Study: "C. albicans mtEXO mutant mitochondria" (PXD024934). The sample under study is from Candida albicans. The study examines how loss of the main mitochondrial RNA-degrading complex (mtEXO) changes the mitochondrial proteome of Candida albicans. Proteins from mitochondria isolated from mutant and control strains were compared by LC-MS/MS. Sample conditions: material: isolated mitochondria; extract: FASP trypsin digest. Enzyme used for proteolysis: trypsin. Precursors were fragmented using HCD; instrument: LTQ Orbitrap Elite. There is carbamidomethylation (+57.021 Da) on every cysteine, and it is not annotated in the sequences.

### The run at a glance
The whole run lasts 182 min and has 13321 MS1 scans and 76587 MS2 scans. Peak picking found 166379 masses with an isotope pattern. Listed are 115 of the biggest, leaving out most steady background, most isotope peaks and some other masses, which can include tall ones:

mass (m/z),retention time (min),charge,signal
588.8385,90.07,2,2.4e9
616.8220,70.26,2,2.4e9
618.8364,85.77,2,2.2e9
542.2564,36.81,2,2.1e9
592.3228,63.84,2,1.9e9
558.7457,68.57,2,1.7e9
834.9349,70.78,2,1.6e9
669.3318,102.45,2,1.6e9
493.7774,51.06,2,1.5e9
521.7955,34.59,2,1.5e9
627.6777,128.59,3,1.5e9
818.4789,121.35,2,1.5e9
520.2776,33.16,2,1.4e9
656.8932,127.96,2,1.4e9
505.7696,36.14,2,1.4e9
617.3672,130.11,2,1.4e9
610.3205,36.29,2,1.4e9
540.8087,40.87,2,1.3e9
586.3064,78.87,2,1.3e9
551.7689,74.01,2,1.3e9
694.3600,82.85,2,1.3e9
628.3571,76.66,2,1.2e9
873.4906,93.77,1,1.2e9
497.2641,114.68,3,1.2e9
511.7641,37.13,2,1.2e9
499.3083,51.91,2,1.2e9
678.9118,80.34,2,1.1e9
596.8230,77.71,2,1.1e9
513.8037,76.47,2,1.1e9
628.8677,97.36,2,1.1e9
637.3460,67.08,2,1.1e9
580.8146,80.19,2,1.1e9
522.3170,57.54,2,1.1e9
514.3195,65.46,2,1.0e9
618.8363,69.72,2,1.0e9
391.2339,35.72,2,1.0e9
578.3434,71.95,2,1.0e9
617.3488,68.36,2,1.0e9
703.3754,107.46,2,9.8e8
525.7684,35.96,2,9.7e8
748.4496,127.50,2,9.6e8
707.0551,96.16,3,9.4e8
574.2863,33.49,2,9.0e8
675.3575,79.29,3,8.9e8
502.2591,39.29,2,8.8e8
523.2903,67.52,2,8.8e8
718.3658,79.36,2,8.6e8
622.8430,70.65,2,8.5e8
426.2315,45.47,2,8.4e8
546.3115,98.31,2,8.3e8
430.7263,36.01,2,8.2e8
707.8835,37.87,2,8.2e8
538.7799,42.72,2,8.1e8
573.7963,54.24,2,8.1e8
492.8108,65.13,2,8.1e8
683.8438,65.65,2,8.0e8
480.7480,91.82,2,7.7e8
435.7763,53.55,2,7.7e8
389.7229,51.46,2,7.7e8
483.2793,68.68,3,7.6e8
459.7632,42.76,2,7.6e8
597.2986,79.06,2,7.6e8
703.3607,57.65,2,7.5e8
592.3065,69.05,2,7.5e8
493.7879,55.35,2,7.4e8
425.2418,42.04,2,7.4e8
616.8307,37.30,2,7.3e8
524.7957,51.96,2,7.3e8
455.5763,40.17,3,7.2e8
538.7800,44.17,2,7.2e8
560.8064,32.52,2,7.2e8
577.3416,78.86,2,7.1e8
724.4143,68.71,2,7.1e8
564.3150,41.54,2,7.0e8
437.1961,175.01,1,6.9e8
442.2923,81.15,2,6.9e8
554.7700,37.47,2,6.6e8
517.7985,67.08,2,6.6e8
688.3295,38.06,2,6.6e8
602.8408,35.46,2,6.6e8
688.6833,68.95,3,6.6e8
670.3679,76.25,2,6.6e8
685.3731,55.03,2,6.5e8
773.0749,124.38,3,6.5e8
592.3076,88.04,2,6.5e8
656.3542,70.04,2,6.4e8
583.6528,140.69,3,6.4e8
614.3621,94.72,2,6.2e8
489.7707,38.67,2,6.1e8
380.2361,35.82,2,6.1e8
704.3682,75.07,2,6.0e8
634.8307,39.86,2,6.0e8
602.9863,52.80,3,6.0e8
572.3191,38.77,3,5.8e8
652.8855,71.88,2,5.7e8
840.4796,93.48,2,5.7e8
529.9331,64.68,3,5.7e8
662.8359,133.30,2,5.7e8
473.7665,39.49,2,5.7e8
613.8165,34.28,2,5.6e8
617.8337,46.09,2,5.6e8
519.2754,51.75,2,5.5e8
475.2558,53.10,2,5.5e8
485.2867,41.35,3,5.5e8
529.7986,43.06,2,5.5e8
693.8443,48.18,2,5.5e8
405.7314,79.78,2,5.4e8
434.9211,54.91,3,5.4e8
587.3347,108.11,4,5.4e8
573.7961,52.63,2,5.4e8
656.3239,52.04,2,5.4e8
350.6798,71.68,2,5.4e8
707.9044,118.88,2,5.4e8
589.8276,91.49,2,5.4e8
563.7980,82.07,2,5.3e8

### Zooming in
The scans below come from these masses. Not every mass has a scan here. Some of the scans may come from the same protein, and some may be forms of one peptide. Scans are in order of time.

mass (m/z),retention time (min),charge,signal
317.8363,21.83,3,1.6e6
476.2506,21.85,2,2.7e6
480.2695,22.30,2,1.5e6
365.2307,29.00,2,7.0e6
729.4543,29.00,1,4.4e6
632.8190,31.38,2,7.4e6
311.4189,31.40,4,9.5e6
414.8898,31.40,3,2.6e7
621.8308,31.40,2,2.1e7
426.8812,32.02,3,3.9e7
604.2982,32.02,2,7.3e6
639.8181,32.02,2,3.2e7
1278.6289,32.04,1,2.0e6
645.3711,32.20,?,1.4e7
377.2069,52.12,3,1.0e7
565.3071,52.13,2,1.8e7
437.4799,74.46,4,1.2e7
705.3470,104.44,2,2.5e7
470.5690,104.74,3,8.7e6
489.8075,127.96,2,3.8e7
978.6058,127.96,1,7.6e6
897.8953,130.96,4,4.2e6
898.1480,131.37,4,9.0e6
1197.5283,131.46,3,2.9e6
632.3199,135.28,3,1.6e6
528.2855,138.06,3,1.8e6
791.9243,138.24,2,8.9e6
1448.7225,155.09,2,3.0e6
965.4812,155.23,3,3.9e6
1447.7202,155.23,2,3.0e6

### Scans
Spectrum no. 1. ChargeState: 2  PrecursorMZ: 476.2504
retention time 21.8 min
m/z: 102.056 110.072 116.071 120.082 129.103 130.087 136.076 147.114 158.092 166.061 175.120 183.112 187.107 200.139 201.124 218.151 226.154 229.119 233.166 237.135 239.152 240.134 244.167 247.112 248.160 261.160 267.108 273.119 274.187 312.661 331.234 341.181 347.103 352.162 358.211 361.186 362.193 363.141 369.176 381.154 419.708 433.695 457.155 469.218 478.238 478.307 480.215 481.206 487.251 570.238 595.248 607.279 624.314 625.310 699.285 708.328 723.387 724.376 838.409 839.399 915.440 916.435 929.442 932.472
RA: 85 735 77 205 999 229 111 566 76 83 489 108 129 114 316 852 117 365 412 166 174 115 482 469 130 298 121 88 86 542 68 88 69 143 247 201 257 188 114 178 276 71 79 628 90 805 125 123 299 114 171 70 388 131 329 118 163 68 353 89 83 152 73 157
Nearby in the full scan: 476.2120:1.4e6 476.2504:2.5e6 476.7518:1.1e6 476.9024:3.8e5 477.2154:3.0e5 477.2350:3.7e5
Top hit: IDVHENPK
Confidence: confident
Annotated peaks: y1 147.114, y2 244.167, y3 358.211, y4 487.251, y5 624.314, y5++ 312.661, y6 723.387, y6++ 362.193, y7 838.409, y7++ 419.708, b2 229.119, y1-H2O 129.103, y1-NH3 130.087, y2-H2O 226.154, y3-NH3 341.181, a2 201.124, int. DVH 352.162, int. HEN-H2O 363.141, int. HEN 381.154, int. DVHE 481.206, imm. E 102.056, imm. H 110.072

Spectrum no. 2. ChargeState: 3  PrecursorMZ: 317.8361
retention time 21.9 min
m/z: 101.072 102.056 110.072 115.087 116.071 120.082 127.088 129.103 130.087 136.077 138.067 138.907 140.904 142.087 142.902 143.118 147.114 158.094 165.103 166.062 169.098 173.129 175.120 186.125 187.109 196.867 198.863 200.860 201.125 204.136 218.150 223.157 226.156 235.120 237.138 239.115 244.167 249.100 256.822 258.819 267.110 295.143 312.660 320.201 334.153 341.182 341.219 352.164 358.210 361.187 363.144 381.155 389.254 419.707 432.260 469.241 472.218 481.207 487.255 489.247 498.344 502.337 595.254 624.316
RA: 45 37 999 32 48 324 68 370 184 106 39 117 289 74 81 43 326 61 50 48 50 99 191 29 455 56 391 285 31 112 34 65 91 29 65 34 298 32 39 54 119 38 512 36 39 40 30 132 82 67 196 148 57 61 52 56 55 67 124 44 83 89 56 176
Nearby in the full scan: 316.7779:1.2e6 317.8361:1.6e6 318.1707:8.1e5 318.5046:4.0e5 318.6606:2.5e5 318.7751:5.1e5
Same neutral mass as scan 1, in a different charge state and at about the same time. Shared peaks include that scan's y1, y2, y3, y4, y5, y5++ and y7++.
Top hit: IDVHENPK
Confidence: confident
Annotated peaks: y1 147.114, y2 244.167, y3 358.210, y4 487.255, y5 624.316, y5++ 312.660, y7++ 419.707, y1-H2O 129.103, y1-NH3 130.087, y2-H2O 226.156, y3-NH3 341.182, y4-H2O 469.241, a2 201.125, int. DVH 352.164, int. HEN-H2O 363.144, int. HEN 381.155, int. DVHE 481.207, imm. E 102.056, imm. H 110.072

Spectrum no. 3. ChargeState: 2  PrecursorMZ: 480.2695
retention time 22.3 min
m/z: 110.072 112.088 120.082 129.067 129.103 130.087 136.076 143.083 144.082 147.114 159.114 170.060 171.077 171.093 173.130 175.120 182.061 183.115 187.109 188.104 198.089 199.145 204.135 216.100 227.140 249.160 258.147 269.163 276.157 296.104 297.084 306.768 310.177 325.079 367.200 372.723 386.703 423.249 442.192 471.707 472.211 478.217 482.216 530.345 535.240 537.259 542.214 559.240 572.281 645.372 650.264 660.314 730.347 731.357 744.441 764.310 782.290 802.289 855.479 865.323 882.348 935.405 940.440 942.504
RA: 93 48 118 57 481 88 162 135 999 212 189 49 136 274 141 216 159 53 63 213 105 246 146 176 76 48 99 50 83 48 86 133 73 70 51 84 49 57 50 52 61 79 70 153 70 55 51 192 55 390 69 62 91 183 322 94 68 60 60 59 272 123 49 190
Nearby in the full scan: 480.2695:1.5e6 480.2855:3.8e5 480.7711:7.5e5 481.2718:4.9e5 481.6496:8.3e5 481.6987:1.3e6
Top hit: NTVDNLKR
Confidence: confident
Annotated peaks: y1 175.120, y4 530.345, y5 645.372, y6 744.441, y6++ 372.723, y7++ 423.249, b2 216.100, b2-H2O 198.089, a2 188.104, imm. R-NH3 112.088

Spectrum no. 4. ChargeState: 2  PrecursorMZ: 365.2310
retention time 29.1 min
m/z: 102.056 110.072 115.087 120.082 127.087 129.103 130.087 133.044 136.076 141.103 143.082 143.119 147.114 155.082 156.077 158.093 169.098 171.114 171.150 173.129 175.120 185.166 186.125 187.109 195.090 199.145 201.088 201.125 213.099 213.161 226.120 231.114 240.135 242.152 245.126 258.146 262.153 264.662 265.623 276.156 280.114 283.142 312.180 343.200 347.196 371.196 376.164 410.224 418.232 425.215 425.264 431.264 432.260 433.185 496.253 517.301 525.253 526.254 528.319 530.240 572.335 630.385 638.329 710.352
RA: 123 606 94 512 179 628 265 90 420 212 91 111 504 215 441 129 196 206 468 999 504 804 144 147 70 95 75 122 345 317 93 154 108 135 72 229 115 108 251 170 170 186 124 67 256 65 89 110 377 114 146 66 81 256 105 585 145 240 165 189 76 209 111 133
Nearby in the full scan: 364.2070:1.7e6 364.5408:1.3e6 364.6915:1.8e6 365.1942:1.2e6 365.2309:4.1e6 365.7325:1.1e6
Top hit: VLVAAEK
Confidence: confident
Annotated peaks: y1 147.114, y2 276.156, y3 347.196, y4 418.232, y5 517.301, y6 630.385, b2 213.161, y1-H2O 129.103, y1-NH3 130.087, y2-H2O 258.146, a2 185.166, int. VAA 242.152, int. VAAE 371.196, imm. E 102.056

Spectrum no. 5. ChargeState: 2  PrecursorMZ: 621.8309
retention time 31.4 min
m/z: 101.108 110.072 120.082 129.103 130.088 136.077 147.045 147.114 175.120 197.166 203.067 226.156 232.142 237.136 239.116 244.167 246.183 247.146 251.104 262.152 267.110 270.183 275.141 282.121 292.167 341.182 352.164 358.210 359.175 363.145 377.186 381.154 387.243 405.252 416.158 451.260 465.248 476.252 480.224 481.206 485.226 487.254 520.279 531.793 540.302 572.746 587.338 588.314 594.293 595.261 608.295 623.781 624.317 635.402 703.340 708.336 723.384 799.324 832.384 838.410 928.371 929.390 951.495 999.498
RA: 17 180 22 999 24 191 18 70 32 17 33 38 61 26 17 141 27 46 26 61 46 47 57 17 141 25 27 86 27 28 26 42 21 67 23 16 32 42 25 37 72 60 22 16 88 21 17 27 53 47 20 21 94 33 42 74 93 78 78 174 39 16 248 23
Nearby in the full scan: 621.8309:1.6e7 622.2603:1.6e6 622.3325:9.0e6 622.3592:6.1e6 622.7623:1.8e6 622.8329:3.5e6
Against scan 2, the neutral mass is about 291.16 Da heavier. The peaks in common include that scan's y1, y2, y3, y4 and y5.
Top hit: YKIDVHENPK
Confidence: confident
Annotated peaks: y1 147.114, y2 244.167, y3 358.210, y4 487.254, y5 624.317, y6 723.384, y7 838.410, y8 951.495, y8++ 476.252, y9++ 540.302, b2 292.167, b3 405.252, b4 520.279, b8 999.498, y1-H2O 129.103, y1-NH3 130.088, y2-H2O 226.156, y3-NH3 341.182, b2-NH3 275.141, b3-H2O 387.243, int. VH 237.136, int. HE-CO 239.116, int. HE 267.110, int. DVH 352.164, int. HEN-H2O 363.145, int. HEN 381.154, int. IDVH 465.248, int. VHEN 480.224, int. DVHE 481.206, imm. K 101.108, imm. H 110.072, imm. Y 136.077

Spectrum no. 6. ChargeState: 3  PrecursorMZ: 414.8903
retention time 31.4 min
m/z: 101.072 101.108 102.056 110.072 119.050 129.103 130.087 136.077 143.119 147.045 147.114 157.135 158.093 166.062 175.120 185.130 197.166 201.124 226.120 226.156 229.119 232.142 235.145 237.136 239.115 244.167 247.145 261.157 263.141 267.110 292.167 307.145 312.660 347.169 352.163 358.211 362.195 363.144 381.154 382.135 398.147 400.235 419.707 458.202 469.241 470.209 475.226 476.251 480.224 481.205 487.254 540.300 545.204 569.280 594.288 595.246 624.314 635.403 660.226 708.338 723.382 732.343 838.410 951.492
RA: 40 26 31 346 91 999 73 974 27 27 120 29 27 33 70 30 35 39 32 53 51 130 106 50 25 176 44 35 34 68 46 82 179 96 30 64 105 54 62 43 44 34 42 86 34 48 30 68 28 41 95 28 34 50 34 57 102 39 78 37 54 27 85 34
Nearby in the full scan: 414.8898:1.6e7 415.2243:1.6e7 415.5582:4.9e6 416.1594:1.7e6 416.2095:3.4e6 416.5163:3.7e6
The same neutral mass as scan 5, at another charge and at about the same time. Recurring here: that scan's y3, y4, y5, y6, y7, y8, y8++ and y9++.
Top hit: YKIDVHENPK
Confidence: confident
Annotated peaks: y1 147.114, y2 244.167, y3 358.211, y4 487.254, y5 624.314, y5++ 312.660, y6 723.382, y6++ 362.195, y7 838.410, y7++ 419.707, y8 951.492, y8++ 476.251, y9++ 540.300, b2 292.167, y1-H2O 129.103, y1-NH3 130.087, y2-H2O 226.156, y4-H2O 469.241, int. ID-CO 201.124, int. ID 229.119, int. VH 237.136, int. HE-CO 239.115, int. HE 267.110, int. DVH 352.163, int. HEN-H2O 363.144, int. HEN 381.154, int. VHEN 480.224, int. DVHE 481.205, imm. K 101.108, imm. E 102.056, imm. H 110.072, imm. Y 136.077

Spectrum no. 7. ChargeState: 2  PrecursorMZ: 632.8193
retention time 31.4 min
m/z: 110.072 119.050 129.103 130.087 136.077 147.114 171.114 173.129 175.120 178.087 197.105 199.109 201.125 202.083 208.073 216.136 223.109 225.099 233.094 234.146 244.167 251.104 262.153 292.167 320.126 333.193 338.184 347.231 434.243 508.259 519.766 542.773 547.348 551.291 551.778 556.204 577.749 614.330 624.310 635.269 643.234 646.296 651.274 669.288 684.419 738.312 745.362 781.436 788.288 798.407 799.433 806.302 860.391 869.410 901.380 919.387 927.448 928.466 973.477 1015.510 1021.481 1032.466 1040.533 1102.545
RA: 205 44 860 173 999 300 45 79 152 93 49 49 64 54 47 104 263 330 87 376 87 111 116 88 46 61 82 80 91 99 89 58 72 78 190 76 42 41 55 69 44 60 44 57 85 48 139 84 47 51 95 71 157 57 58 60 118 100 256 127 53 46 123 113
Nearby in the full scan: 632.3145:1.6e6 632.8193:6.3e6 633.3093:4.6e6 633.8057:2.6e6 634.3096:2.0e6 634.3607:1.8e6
Against scan 6, the neutral mass is about 21.97 Da heavier. Shared peaks include scan 6's b2, y1 and y2. Shifted by that mass, divided by the ion's charge: scan 6's y5 to 646.296, y6 to 745.362, y7 to 860.391, y8 to 973.477, y9++ to 551.291.
Top hit: YKIDVHENPK + a sodium ion in place of a proton (+21.982 Da) (site open)
Confidence: fairly confident
Annotated peaks: y1 147.114, y2 244.167, y5 646.296, y6 745.362, y7 860.391, y8 973.477, y9++ 551.291, b2 292.167, b8 1021.481, y1-H2O 129.103, y1-NH3 130.087, y9-NH3++ 542.773, precursor-NH3++ 624.310, imm. H 110.072, imm. Y 136.077

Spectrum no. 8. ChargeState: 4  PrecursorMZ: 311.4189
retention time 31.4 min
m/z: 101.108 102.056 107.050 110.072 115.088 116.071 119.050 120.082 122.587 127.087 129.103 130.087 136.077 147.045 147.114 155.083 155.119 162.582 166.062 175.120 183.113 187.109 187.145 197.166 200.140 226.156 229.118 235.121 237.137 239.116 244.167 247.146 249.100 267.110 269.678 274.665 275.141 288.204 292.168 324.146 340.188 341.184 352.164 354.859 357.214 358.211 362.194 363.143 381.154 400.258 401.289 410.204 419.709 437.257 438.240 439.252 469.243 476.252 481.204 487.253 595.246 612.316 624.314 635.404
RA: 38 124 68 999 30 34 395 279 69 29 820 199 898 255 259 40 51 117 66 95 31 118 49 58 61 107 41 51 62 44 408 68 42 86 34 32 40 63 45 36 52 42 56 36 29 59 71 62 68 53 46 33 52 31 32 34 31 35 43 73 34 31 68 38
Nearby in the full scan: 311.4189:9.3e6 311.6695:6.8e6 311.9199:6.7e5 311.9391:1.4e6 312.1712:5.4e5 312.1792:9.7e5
Same neutral mass as scan 5, in a different charge state and at about the same time. Shared peaks include that scan's b2, y1, y2, y3, y4, y5 and y8++.
Top hit: YKIDVHENPK
Confidence: confident
Annotated peaks: y1 147.114, y2 244.167, y2++ 122.587, y3 358.211, y4 487.253, y5 624.314, y6++ 362.194, y7++ 419.709, y8++ 476.252, b2 292.168, y1-H2O 129.103, y1-NH3 130.087, y2-H2O 226.156, y3-NH3 341.184, y4-H2O 469.243, b2-NH3 275.141, int. ID 229.118, int. VH 237.137, int. HE-CO 239.116, int. HE-H2O 249.100, int. HE 267.110, int. DVH 352.164, int. KID 357.214, int. HEN-H2O 363.143, int. HEN 381.154, int. DVHE 481.204, imm. K 101.108, imm. E 102.056, imm. H 110.072, imm. Y 136.077

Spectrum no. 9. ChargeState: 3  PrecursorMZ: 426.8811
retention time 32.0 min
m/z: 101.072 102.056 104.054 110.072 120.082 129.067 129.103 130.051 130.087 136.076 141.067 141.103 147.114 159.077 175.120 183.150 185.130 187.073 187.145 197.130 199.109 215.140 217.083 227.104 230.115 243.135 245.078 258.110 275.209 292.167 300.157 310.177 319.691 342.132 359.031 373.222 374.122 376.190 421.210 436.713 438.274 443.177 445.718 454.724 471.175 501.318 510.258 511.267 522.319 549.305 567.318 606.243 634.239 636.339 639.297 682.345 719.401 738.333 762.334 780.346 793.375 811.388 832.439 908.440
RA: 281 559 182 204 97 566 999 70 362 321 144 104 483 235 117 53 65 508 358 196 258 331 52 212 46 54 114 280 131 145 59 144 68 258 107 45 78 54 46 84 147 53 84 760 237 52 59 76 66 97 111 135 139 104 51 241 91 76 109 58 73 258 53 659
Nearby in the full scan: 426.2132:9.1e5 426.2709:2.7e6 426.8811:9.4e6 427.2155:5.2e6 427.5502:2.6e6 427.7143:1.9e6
Top hit: AGELPEDEYKK
Confidence: confident
Annotated peaks: y1 147.114, y2 275.209, y3 438.274, y4 567.318, y5 682.345, y6 811.388, y7 908.440, y7++ 454.724, y8++ 511.267, b2 129.067, b3 258.110, y1-H2O 129.103, y1-NH3 130.087, y4-H2O 549.305, y6-H2O 793.375, y7-H2O++ 445.718, a2 101.072, a3 230.115, int. GE-CO 159.077, int. GE 187.073, int. PE-CO 199.109, int. EL-CO 215.140, int. ED-CO 217.083, int. PE 227.104, int. EL 243.135, int. ED 245.078, int. YK 292.167, int. GEL 300.157, int. PED 342.132, int. EDE 374.122, int. EYK 421.210, int. PEDE 471.175, int. PEDEY 634.239, int. PEDEYK 762.334, imm. E 102.056, imm. Y 136.076

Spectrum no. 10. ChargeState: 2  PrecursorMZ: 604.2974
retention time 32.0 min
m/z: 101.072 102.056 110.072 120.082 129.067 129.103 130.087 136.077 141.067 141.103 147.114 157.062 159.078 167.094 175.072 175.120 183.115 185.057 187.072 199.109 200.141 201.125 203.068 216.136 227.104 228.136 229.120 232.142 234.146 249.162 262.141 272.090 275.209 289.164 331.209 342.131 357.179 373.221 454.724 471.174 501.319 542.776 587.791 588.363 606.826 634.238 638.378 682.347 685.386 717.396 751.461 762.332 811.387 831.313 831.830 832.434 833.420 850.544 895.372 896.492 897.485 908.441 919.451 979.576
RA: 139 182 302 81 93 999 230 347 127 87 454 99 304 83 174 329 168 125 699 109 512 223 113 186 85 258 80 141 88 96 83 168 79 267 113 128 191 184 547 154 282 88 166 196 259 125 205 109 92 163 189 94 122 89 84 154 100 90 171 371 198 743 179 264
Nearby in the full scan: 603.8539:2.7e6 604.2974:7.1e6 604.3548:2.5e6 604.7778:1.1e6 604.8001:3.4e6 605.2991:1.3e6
Against scan 9, the neutral mass is about 71.04 Da lighter. The two peak together, so the shorter may have broken off the longer in the ion source. The peaks in common include that scan's y1, y2, y5, y6, y7 and y7++. Moved by the same mass: scan 9's b3 to 187.072 (b2 here).
Top hit: GELPEDEYKK
Confidence: confident
Annotated peaks: y1 147.114, y2 275.209, y5 682.347, y6 811.387, y7 908.441, y7++ 454.724, b2 187.072, y1-H2O 129.103, y1-NH3 130.087, a2 159.078, int. PED 342.131, int. PEDE 471.174, int. PEDEY 634.238, int. PEDEYK 762.332, imm. E 102.056, imm. Y 136.077

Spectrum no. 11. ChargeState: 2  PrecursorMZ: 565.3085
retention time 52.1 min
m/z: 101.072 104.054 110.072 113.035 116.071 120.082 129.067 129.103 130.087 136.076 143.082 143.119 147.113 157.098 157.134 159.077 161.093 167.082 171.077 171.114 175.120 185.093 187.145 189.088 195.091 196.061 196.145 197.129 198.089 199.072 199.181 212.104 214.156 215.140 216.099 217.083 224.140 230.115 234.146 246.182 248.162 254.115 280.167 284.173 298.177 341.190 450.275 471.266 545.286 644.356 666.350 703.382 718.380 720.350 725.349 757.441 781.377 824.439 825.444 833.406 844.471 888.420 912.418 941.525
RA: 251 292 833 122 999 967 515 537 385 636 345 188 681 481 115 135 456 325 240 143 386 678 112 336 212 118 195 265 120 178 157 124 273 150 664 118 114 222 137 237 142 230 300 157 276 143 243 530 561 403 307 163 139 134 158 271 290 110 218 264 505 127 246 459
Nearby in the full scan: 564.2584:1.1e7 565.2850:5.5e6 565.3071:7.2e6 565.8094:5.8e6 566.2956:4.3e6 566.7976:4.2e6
Top hit: STPSLVGFGHK
Confidence: confident
Annotated peaks: y1 147.113, y2 284.173, y5 545.286, y6 644.356, y7 757.441, y8 844.471, y9 941.525, y9++ 471.266, b2 189.088, y1-H2O 129.103, y1-NH3 130.087, b2-H2O 171.077, a2 161.093, int. PSL-H2O 280.167, int. PSL 298.177, imm. H 110.072, imm. F 120.082
Further peaks fit a co-eluting peptide: TNMDTDGFVK, charge 2, m/z 564.26; its peaks: b2 216.099, y2 246.182, y4 450.275, y6 666.350, y7 781.377, y8 912.418

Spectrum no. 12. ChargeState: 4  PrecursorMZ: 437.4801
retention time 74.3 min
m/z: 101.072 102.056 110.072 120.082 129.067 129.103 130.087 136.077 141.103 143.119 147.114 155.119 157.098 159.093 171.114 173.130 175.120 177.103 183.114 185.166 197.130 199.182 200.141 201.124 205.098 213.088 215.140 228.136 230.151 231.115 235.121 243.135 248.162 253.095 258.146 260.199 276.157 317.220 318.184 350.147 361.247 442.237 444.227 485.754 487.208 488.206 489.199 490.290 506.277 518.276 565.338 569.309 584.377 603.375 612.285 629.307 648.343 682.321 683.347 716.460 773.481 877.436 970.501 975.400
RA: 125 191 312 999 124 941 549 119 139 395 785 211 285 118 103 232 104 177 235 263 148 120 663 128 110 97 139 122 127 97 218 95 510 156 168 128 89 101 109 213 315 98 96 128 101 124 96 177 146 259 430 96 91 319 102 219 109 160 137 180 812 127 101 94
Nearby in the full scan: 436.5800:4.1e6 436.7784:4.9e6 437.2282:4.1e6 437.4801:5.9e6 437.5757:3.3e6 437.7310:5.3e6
Top hit: IVGLPHDHPDFEIEK isolated at M+1
Confidence: fairly confident
Annotated peaks: y1 147.114, y2 276.157, y7 877.436, y11++ 682.321, y1-H2O 129.103, y1-NH3 130.087, y2-H2O 258.146, a2 185.166, int. PHD 350.147, int. PHDH 487.208, int. PDFE 489.199, imm. E 102.056, imm. H 110.072, imm. F 120.082

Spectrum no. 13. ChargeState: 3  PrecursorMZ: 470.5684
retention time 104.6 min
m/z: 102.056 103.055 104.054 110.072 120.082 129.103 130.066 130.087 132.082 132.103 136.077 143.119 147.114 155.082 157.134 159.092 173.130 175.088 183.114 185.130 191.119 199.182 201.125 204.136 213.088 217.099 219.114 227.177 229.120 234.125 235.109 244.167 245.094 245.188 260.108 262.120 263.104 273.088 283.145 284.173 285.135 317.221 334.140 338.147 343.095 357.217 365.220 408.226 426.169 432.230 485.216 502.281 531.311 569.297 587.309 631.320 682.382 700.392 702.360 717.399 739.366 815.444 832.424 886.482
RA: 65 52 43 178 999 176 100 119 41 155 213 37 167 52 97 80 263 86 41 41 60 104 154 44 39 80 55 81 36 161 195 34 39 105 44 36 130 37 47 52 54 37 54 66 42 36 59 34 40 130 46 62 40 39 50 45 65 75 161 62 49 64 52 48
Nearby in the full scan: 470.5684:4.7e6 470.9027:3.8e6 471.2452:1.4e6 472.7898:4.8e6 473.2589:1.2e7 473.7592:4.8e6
Top hit: NFDFAIAEHFAK
Confidence: confident
Annotated peaks: y1 147.114, y3 365.220, y3++ 183.114, y4 502.281, y5 631.320, y6 702.360, y7 815.444, y7++ 408.226, y8 886.482, b2 262.120, y1-H2O 129.103, y1-NH3 130.087, y2-NH3 201.125, b2-NH3 245.094, a2 234.125, int. DFA 334.140, int. AEH 338.147, int. AEHF 485.216, imm. E 102.056, imm. H 110.072, imm. F 120.082

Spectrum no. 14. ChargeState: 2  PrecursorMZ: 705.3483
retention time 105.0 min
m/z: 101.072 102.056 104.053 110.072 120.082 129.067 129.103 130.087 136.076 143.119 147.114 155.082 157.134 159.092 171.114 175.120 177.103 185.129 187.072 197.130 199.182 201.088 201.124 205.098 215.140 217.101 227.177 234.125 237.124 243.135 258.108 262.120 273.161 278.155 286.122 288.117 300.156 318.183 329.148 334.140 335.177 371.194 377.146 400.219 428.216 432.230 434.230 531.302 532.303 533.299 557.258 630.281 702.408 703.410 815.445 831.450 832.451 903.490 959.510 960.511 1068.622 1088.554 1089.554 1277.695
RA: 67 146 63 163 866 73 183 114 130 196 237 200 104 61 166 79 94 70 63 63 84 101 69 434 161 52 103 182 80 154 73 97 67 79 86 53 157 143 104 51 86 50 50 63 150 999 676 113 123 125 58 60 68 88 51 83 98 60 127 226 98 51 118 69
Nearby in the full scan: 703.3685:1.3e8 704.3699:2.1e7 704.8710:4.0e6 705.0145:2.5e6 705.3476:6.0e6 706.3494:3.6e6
The same neutral mass as scan 13, in a different charge state and at about the same time. Recurring here: that scan's b2, y1 and y7.
Top hit: NFDFAIAEHFAK
Confidence: fairly confident
Annotated peaks: y1 147.114, y7 815.445, b2 262.120, b3 377.146, y1-H2O 129.103, y1-NH3 130.087, y2-NH3 201.124, a2 234.125, imm. E 102.056, imm. H 110.072, imm. F 120.082

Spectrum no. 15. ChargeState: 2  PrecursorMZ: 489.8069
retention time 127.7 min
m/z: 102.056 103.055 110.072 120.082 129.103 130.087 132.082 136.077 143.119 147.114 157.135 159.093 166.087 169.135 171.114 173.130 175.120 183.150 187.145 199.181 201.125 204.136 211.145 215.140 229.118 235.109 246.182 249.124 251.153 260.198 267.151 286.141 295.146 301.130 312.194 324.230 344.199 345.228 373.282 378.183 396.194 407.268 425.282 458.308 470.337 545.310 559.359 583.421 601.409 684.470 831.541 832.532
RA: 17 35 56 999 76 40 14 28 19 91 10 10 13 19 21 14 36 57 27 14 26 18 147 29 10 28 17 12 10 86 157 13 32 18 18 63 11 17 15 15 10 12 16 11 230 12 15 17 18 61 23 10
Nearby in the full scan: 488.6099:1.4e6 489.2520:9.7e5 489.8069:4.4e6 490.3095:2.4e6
Top hit: FFTIPLIK
Confidence: confident
Annotated peaks: y1 147.114, y2 260.198, y3 373.282, y4 470.337, y5 583.421, y6 684.470, y7 831.541, b2 295.146, b3 396.194, y1-H2O 129.103, y1-NH3 130.087, y7-H2O++ 407.268, b3-H2O 378.183, a2 267.151, int. IP-CO 183.150, int. TI-CO 187.145, int. IP 211.145, int. TI 215.140, int. FT 249.124, int. TIP 312.194, int. IPL 324.230, imm. F 120.082

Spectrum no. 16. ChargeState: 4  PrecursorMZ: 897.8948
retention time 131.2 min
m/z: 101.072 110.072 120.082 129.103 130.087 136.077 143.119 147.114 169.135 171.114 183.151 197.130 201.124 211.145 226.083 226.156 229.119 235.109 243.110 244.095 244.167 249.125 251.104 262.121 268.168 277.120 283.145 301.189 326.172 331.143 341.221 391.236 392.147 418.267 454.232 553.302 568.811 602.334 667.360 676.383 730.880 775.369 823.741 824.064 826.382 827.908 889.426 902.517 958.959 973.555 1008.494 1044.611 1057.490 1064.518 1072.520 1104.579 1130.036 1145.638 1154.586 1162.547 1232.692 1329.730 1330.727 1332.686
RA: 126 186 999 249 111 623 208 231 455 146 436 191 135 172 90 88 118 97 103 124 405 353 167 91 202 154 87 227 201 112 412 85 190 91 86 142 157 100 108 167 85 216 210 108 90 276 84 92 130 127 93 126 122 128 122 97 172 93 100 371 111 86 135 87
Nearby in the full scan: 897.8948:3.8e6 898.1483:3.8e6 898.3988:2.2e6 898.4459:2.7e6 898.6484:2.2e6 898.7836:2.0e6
Top hit: FEDYNQYTVSYFWDKEDEEDDHLEVFPK isolated at M+1
Confidence: tentative
Competing matches: FEDYN[+0.9840]QYTVSYFWDKEDEEDDHLEVFPK, doubtful
Annotated peaks, assuming the first: y1 147.114, y2 244.167, y3 391.236, b2 277.120, b3 392.147, y1-H2O 129.103, y1-NH3 130.087, y2-H2O 226.156, a2 249.125, imm. Q 101.072, imm. H 110.072, imm. F 120.082, imm. Y 136.077

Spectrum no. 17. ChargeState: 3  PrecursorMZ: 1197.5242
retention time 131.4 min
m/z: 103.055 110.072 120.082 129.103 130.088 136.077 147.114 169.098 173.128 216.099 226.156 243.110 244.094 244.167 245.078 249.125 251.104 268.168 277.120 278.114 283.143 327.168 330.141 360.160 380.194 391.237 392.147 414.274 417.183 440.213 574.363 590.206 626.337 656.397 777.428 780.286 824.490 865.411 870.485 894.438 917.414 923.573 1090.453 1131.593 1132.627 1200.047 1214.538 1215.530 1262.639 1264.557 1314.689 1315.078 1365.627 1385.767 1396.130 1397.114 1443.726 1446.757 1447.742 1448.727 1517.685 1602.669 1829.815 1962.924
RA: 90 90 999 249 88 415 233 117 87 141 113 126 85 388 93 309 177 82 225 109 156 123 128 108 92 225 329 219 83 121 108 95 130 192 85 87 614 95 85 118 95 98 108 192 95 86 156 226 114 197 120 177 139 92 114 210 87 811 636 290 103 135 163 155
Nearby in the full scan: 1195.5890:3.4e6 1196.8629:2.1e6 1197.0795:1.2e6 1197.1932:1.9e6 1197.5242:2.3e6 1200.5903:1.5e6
Top hit: FEDYN[+0.9840]QYTVSYFWDKEDEEDDHLEVFPK isolated at M+2
Confidence: tentative
Competing matches: FEDYNQYTVSYFWDKEDEEDDHLEVFPK isolated at M+3, doubtful; FEDYNQ[+0.9840]YTVSYFWDKEDEEDDHLEVFPK isolated at M+2, doubtful
Annotated peaks, assuming the first: y1 147.114, y2 244.167, y3 391.237, y14++ 865.411, y19++ 1214.538, y22++ 1396.130, y24++ 1517.685, b2 277.120, b3 392.147, y1-H2O 129.103, y1-NH3 130.088, y2-H2O 226.156, b6-H2O 780.286, a2 249.125, int. HLE 380.194, imm. H 110.072, imm. F 120.082, imm. Y 136.077

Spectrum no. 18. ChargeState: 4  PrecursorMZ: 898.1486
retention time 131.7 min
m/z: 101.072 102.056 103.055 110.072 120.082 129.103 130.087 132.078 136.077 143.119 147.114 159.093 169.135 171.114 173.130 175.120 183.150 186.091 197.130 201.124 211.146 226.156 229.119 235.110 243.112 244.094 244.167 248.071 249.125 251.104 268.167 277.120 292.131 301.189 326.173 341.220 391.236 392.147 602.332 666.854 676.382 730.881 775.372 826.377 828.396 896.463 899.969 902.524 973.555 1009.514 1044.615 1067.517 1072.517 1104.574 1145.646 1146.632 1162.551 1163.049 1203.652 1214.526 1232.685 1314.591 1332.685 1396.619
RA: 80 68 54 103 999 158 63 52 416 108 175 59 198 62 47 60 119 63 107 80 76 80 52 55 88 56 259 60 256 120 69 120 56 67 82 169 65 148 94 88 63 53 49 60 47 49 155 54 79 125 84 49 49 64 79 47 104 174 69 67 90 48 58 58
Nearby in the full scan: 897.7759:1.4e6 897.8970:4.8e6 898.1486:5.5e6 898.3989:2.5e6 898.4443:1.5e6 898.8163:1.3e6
Top hit: FEDYNQYTVSYFWDKEDEEDDHLEVFPK isolated at M+2
Confidence: fairly confident
Annotated peaks: y1 147.114, y2 244.167, y3 391.236, y21++ 1314.591, b2 277.120, b3 392.147, y1-H2O 129.103, y1-NH3 130.087, y2-H2O 226.156, a2 249.125, int. TV-CO 173.130, int. TV 201.124, int. EV 229.119, int. NQ 243.112, int. SY 251.104, int. QY 292.131, imm. Q 101.072, imm. E 102.056, imm. H 110.072, imm. F 120.082, imm. Y 136.077, imm. W 159.093

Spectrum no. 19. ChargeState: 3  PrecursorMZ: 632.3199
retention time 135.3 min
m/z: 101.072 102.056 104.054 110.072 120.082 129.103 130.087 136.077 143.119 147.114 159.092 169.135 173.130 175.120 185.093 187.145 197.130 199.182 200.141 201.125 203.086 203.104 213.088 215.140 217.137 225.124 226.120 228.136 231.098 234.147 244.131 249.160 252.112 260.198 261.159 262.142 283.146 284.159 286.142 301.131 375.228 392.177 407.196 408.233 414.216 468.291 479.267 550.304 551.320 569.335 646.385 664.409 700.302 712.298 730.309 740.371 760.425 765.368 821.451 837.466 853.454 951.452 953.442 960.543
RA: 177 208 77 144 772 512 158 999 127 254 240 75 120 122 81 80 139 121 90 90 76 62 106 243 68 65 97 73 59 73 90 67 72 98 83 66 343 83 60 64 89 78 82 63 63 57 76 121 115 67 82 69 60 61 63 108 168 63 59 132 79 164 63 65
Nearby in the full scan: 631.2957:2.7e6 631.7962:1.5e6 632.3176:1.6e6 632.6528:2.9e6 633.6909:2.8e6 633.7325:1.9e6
Top hit: NHEFTATQLLAMYLDK
Confidence: fairly confident
Annotated peaks: y1 147.114, y2 262.142, y3 375.228, y6 740.371, y7 853.454, b2 252.112, y1-H2O 129.103, y1-NH3 130.087, y2-H2O 244.131, b7-H2O++ 392.177, imm. Q 101.072, imm. E 102.056, imm. M 104.054, imm. H 110.072, imm. F 120.082, imm. Y 136.077

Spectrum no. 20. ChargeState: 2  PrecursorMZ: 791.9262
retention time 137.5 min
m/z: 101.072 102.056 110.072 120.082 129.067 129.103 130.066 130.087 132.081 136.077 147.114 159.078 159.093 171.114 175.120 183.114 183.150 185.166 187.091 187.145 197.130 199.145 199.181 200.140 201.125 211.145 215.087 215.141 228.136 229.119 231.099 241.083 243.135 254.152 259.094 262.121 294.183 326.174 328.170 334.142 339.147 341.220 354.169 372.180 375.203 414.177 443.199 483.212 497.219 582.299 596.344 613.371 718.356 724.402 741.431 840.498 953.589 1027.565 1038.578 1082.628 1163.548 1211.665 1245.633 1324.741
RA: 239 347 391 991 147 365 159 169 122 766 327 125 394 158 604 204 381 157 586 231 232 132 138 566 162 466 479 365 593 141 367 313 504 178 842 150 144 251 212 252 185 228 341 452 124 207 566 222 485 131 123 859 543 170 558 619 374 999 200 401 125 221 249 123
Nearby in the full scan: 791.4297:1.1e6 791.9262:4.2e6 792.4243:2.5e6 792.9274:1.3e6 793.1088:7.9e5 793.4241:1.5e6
Top hit: EELEELVQPLLDR
Confidence: confident
Annotated peaks: y1 175.120, y5 613.371, y6 741.431, y7 840.498, y8 953.589, y9 1082.628, y10 1211.665, b2 259.094, b3 372.180, y5-NH3 596.344, y6-NH3 724.402, b2-H2O 241.083, b3-H2O 354.169, b4-H2O 483.212, a1 102.056, a2 231.099, int. LVQ 341.220, imm. Q 101.072

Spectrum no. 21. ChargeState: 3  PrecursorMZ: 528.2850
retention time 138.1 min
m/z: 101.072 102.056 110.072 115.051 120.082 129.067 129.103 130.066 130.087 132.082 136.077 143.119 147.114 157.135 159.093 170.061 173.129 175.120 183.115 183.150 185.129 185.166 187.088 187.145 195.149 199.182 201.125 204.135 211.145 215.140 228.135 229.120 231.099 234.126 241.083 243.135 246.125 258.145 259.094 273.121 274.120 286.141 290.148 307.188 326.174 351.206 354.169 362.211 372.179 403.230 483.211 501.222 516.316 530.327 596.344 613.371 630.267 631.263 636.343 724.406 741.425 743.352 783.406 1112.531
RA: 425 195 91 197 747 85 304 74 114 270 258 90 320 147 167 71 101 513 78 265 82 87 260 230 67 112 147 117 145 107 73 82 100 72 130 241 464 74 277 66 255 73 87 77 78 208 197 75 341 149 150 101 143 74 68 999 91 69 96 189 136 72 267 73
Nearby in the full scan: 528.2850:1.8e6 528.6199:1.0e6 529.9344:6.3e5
Same neutral mass as scan 20, at another charge. The peaks in common include scan 20's b2, b3, y1, y5 and y6.
Top hit: EELEELVQPLLDR
Confidence: confident
Annotated peaks: y1 175.120, y2 290.148, y3 403.230, y4 516.316, y5 613.371, y5++ 307.188, y6 741.425, b2 259.094, b3 372.179, b4 501.222, b5 630.267, b6 743.352, y2-NH3 273.121, y5-NH3 596.344, y6-NH3 724.406, y6-H2O++ 362.211, b2-H2O 241.083, b3-H2O 354.169, b4-H2O 483.211, a1 102.056, a2 231.099, imm. Q 101.072

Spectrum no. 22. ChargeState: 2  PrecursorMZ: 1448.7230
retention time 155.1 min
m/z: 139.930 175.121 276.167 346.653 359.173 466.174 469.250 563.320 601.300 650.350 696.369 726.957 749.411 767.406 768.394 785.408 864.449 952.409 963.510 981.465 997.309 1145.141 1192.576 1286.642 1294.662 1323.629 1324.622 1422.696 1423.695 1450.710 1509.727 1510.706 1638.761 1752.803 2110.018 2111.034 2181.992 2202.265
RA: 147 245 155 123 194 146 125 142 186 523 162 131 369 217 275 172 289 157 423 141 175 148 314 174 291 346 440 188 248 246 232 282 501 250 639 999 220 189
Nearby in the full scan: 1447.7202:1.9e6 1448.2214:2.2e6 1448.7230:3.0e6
Top hit: VLSANTQAPFNIESVMNDVDVSSSLTR isolated at M+2
Confidence: confident
Annotated peaks: y1 175.121, y2 276.167, y5 563.320, y6 650.350, y7 749.411, y8 864.449, y9 963.510, y11 1192.576, y12 1323.629, y13 1422.696, y14 1509.727, y15 1638.761, y19 2110.018, b8 785.408, b7-H2O 696.369, b8-H2O 767.406, b8-NH3 768.394, int. PFN 359.173, int. PFNIE 601.300, y12 isotope 1324.622, y13 isotope 1423.695, y19 isotope 2111.034

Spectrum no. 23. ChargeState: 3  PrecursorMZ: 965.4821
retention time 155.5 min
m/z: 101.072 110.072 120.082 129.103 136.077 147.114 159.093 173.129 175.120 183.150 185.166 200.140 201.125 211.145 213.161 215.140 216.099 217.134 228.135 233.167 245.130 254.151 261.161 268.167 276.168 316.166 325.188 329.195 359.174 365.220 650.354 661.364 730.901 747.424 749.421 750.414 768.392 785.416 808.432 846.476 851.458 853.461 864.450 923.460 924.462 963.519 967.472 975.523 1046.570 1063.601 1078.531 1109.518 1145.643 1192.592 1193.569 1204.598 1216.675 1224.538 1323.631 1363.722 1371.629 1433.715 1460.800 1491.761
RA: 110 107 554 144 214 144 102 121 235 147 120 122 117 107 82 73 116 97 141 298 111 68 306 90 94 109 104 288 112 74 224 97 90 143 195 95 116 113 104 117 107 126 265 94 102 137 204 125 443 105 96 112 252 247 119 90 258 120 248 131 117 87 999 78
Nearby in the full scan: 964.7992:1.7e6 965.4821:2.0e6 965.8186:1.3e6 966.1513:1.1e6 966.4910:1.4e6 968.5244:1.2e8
Top hit: VLSANTQAPFNIESVMNDVDVSSSLTR
Confidence: fairly confident
Annotated peaks: y1 175.120, y2 276.168, y6 650.354, y7 749.421, y8 864.450, y9 963.519, y10 1078.531, y11 1192.592, y12 1323.631, b2 213.161, b8 785.416, y17-H2O++ 924.462, b8-NH3 768.392, a2 185.166, int. APF 316.166, int. PFN 359.174, imm. Q 101.072, imm. F 120.082

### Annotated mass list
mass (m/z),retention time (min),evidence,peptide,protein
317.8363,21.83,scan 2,IDVHENPK,MSI3
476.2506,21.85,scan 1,IDVHENPK,MSI3
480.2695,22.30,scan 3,NTVDNLKR,MSI3
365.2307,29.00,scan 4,VLVAAEK,MSI3
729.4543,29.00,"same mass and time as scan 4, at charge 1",VLVAAEK,MSI3
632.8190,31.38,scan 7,YKIDVHENPK with a sodium ion in place of a proton (+21.982 Da); the site is not settled,MSI3
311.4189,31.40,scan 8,YKIDVHENPK,MSI3
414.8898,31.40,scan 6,YKIDVHENPK,MSI3
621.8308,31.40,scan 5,YKIDVHENPK,MSI3
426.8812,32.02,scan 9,AGELPEDEYKK,MSI3
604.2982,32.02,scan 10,GELPEDEYKK,MSI3
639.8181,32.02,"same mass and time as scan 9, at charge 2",AGELPEDEYKK,MSI3
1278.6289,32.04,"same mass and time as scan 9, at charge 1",AGELPEDEYKK,MSI3
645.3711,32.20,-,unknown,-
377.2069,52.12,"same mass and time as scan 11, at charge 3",STPSLVGFGHK,MSI3
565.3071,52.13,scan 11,STPSLVGFGHK,MSI3
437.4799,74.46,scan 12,IVGLPHDHPDFEIEK isolated at M+1,MSI3
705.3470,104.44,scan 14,NFDFAIAEHFAK,MSI3
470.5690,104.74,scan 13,NFDFAIAEHFAK,MSI3
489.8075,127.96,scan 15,FFTIPLIK,MSI3
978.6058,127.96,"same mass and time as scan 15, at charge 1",FFTIPLIK,MSI3
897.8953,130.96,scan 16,FEDYNQYTVSYFWDKEDEEDDHLEVFPK isolated at M+1 (only a guess),"MSI3, if the peptide is right"
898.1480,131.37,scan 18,FEDYNQYTVSYFWDKEDEEDDHLEVFPK isolated at M+2,MSI3
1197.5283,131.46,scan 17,FEDYN[+0.9840]QYTVSYFWDKEDEEDDHLEVFPK isolated at M+2 (uncertain),MSI3
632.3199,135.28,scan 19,NHEFTATQLLAMYLDK,MSI3
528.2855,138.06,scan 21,EELEELVQPLLDR,MSI3
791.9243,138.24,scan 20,EELEELVQPLLDR,MSI3
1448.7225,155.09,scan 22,VLSANTQAPFNIESVMNDVDVSSSLTR isolated at M+2,MSI3
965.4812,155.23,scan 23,VLSANTQAPFNIESVMNDVDVSSSLTR,MSI3
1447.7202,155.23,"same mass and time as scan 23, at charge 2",VLSANTQAPFNIESVMNDVDVSSSLTR,MSI3

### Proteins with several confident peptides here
- Scans 1, 2, 3, 4, 5, 6, 7, 8, 9, 10, 11, 12, 13, 14, 15, 17, 18, 19, 20, 21, 22 and 23: 14 peptides of Heat shock protein homolog SSE1 (MSI3, Q96VB9). These scans cover residues 35-45, 63-85, 87-94, 111-126, 188-198, 236-247, 253-262, 267-273, 277-316 and 394-421 of its 701 residues. Scan 16 may belong here too.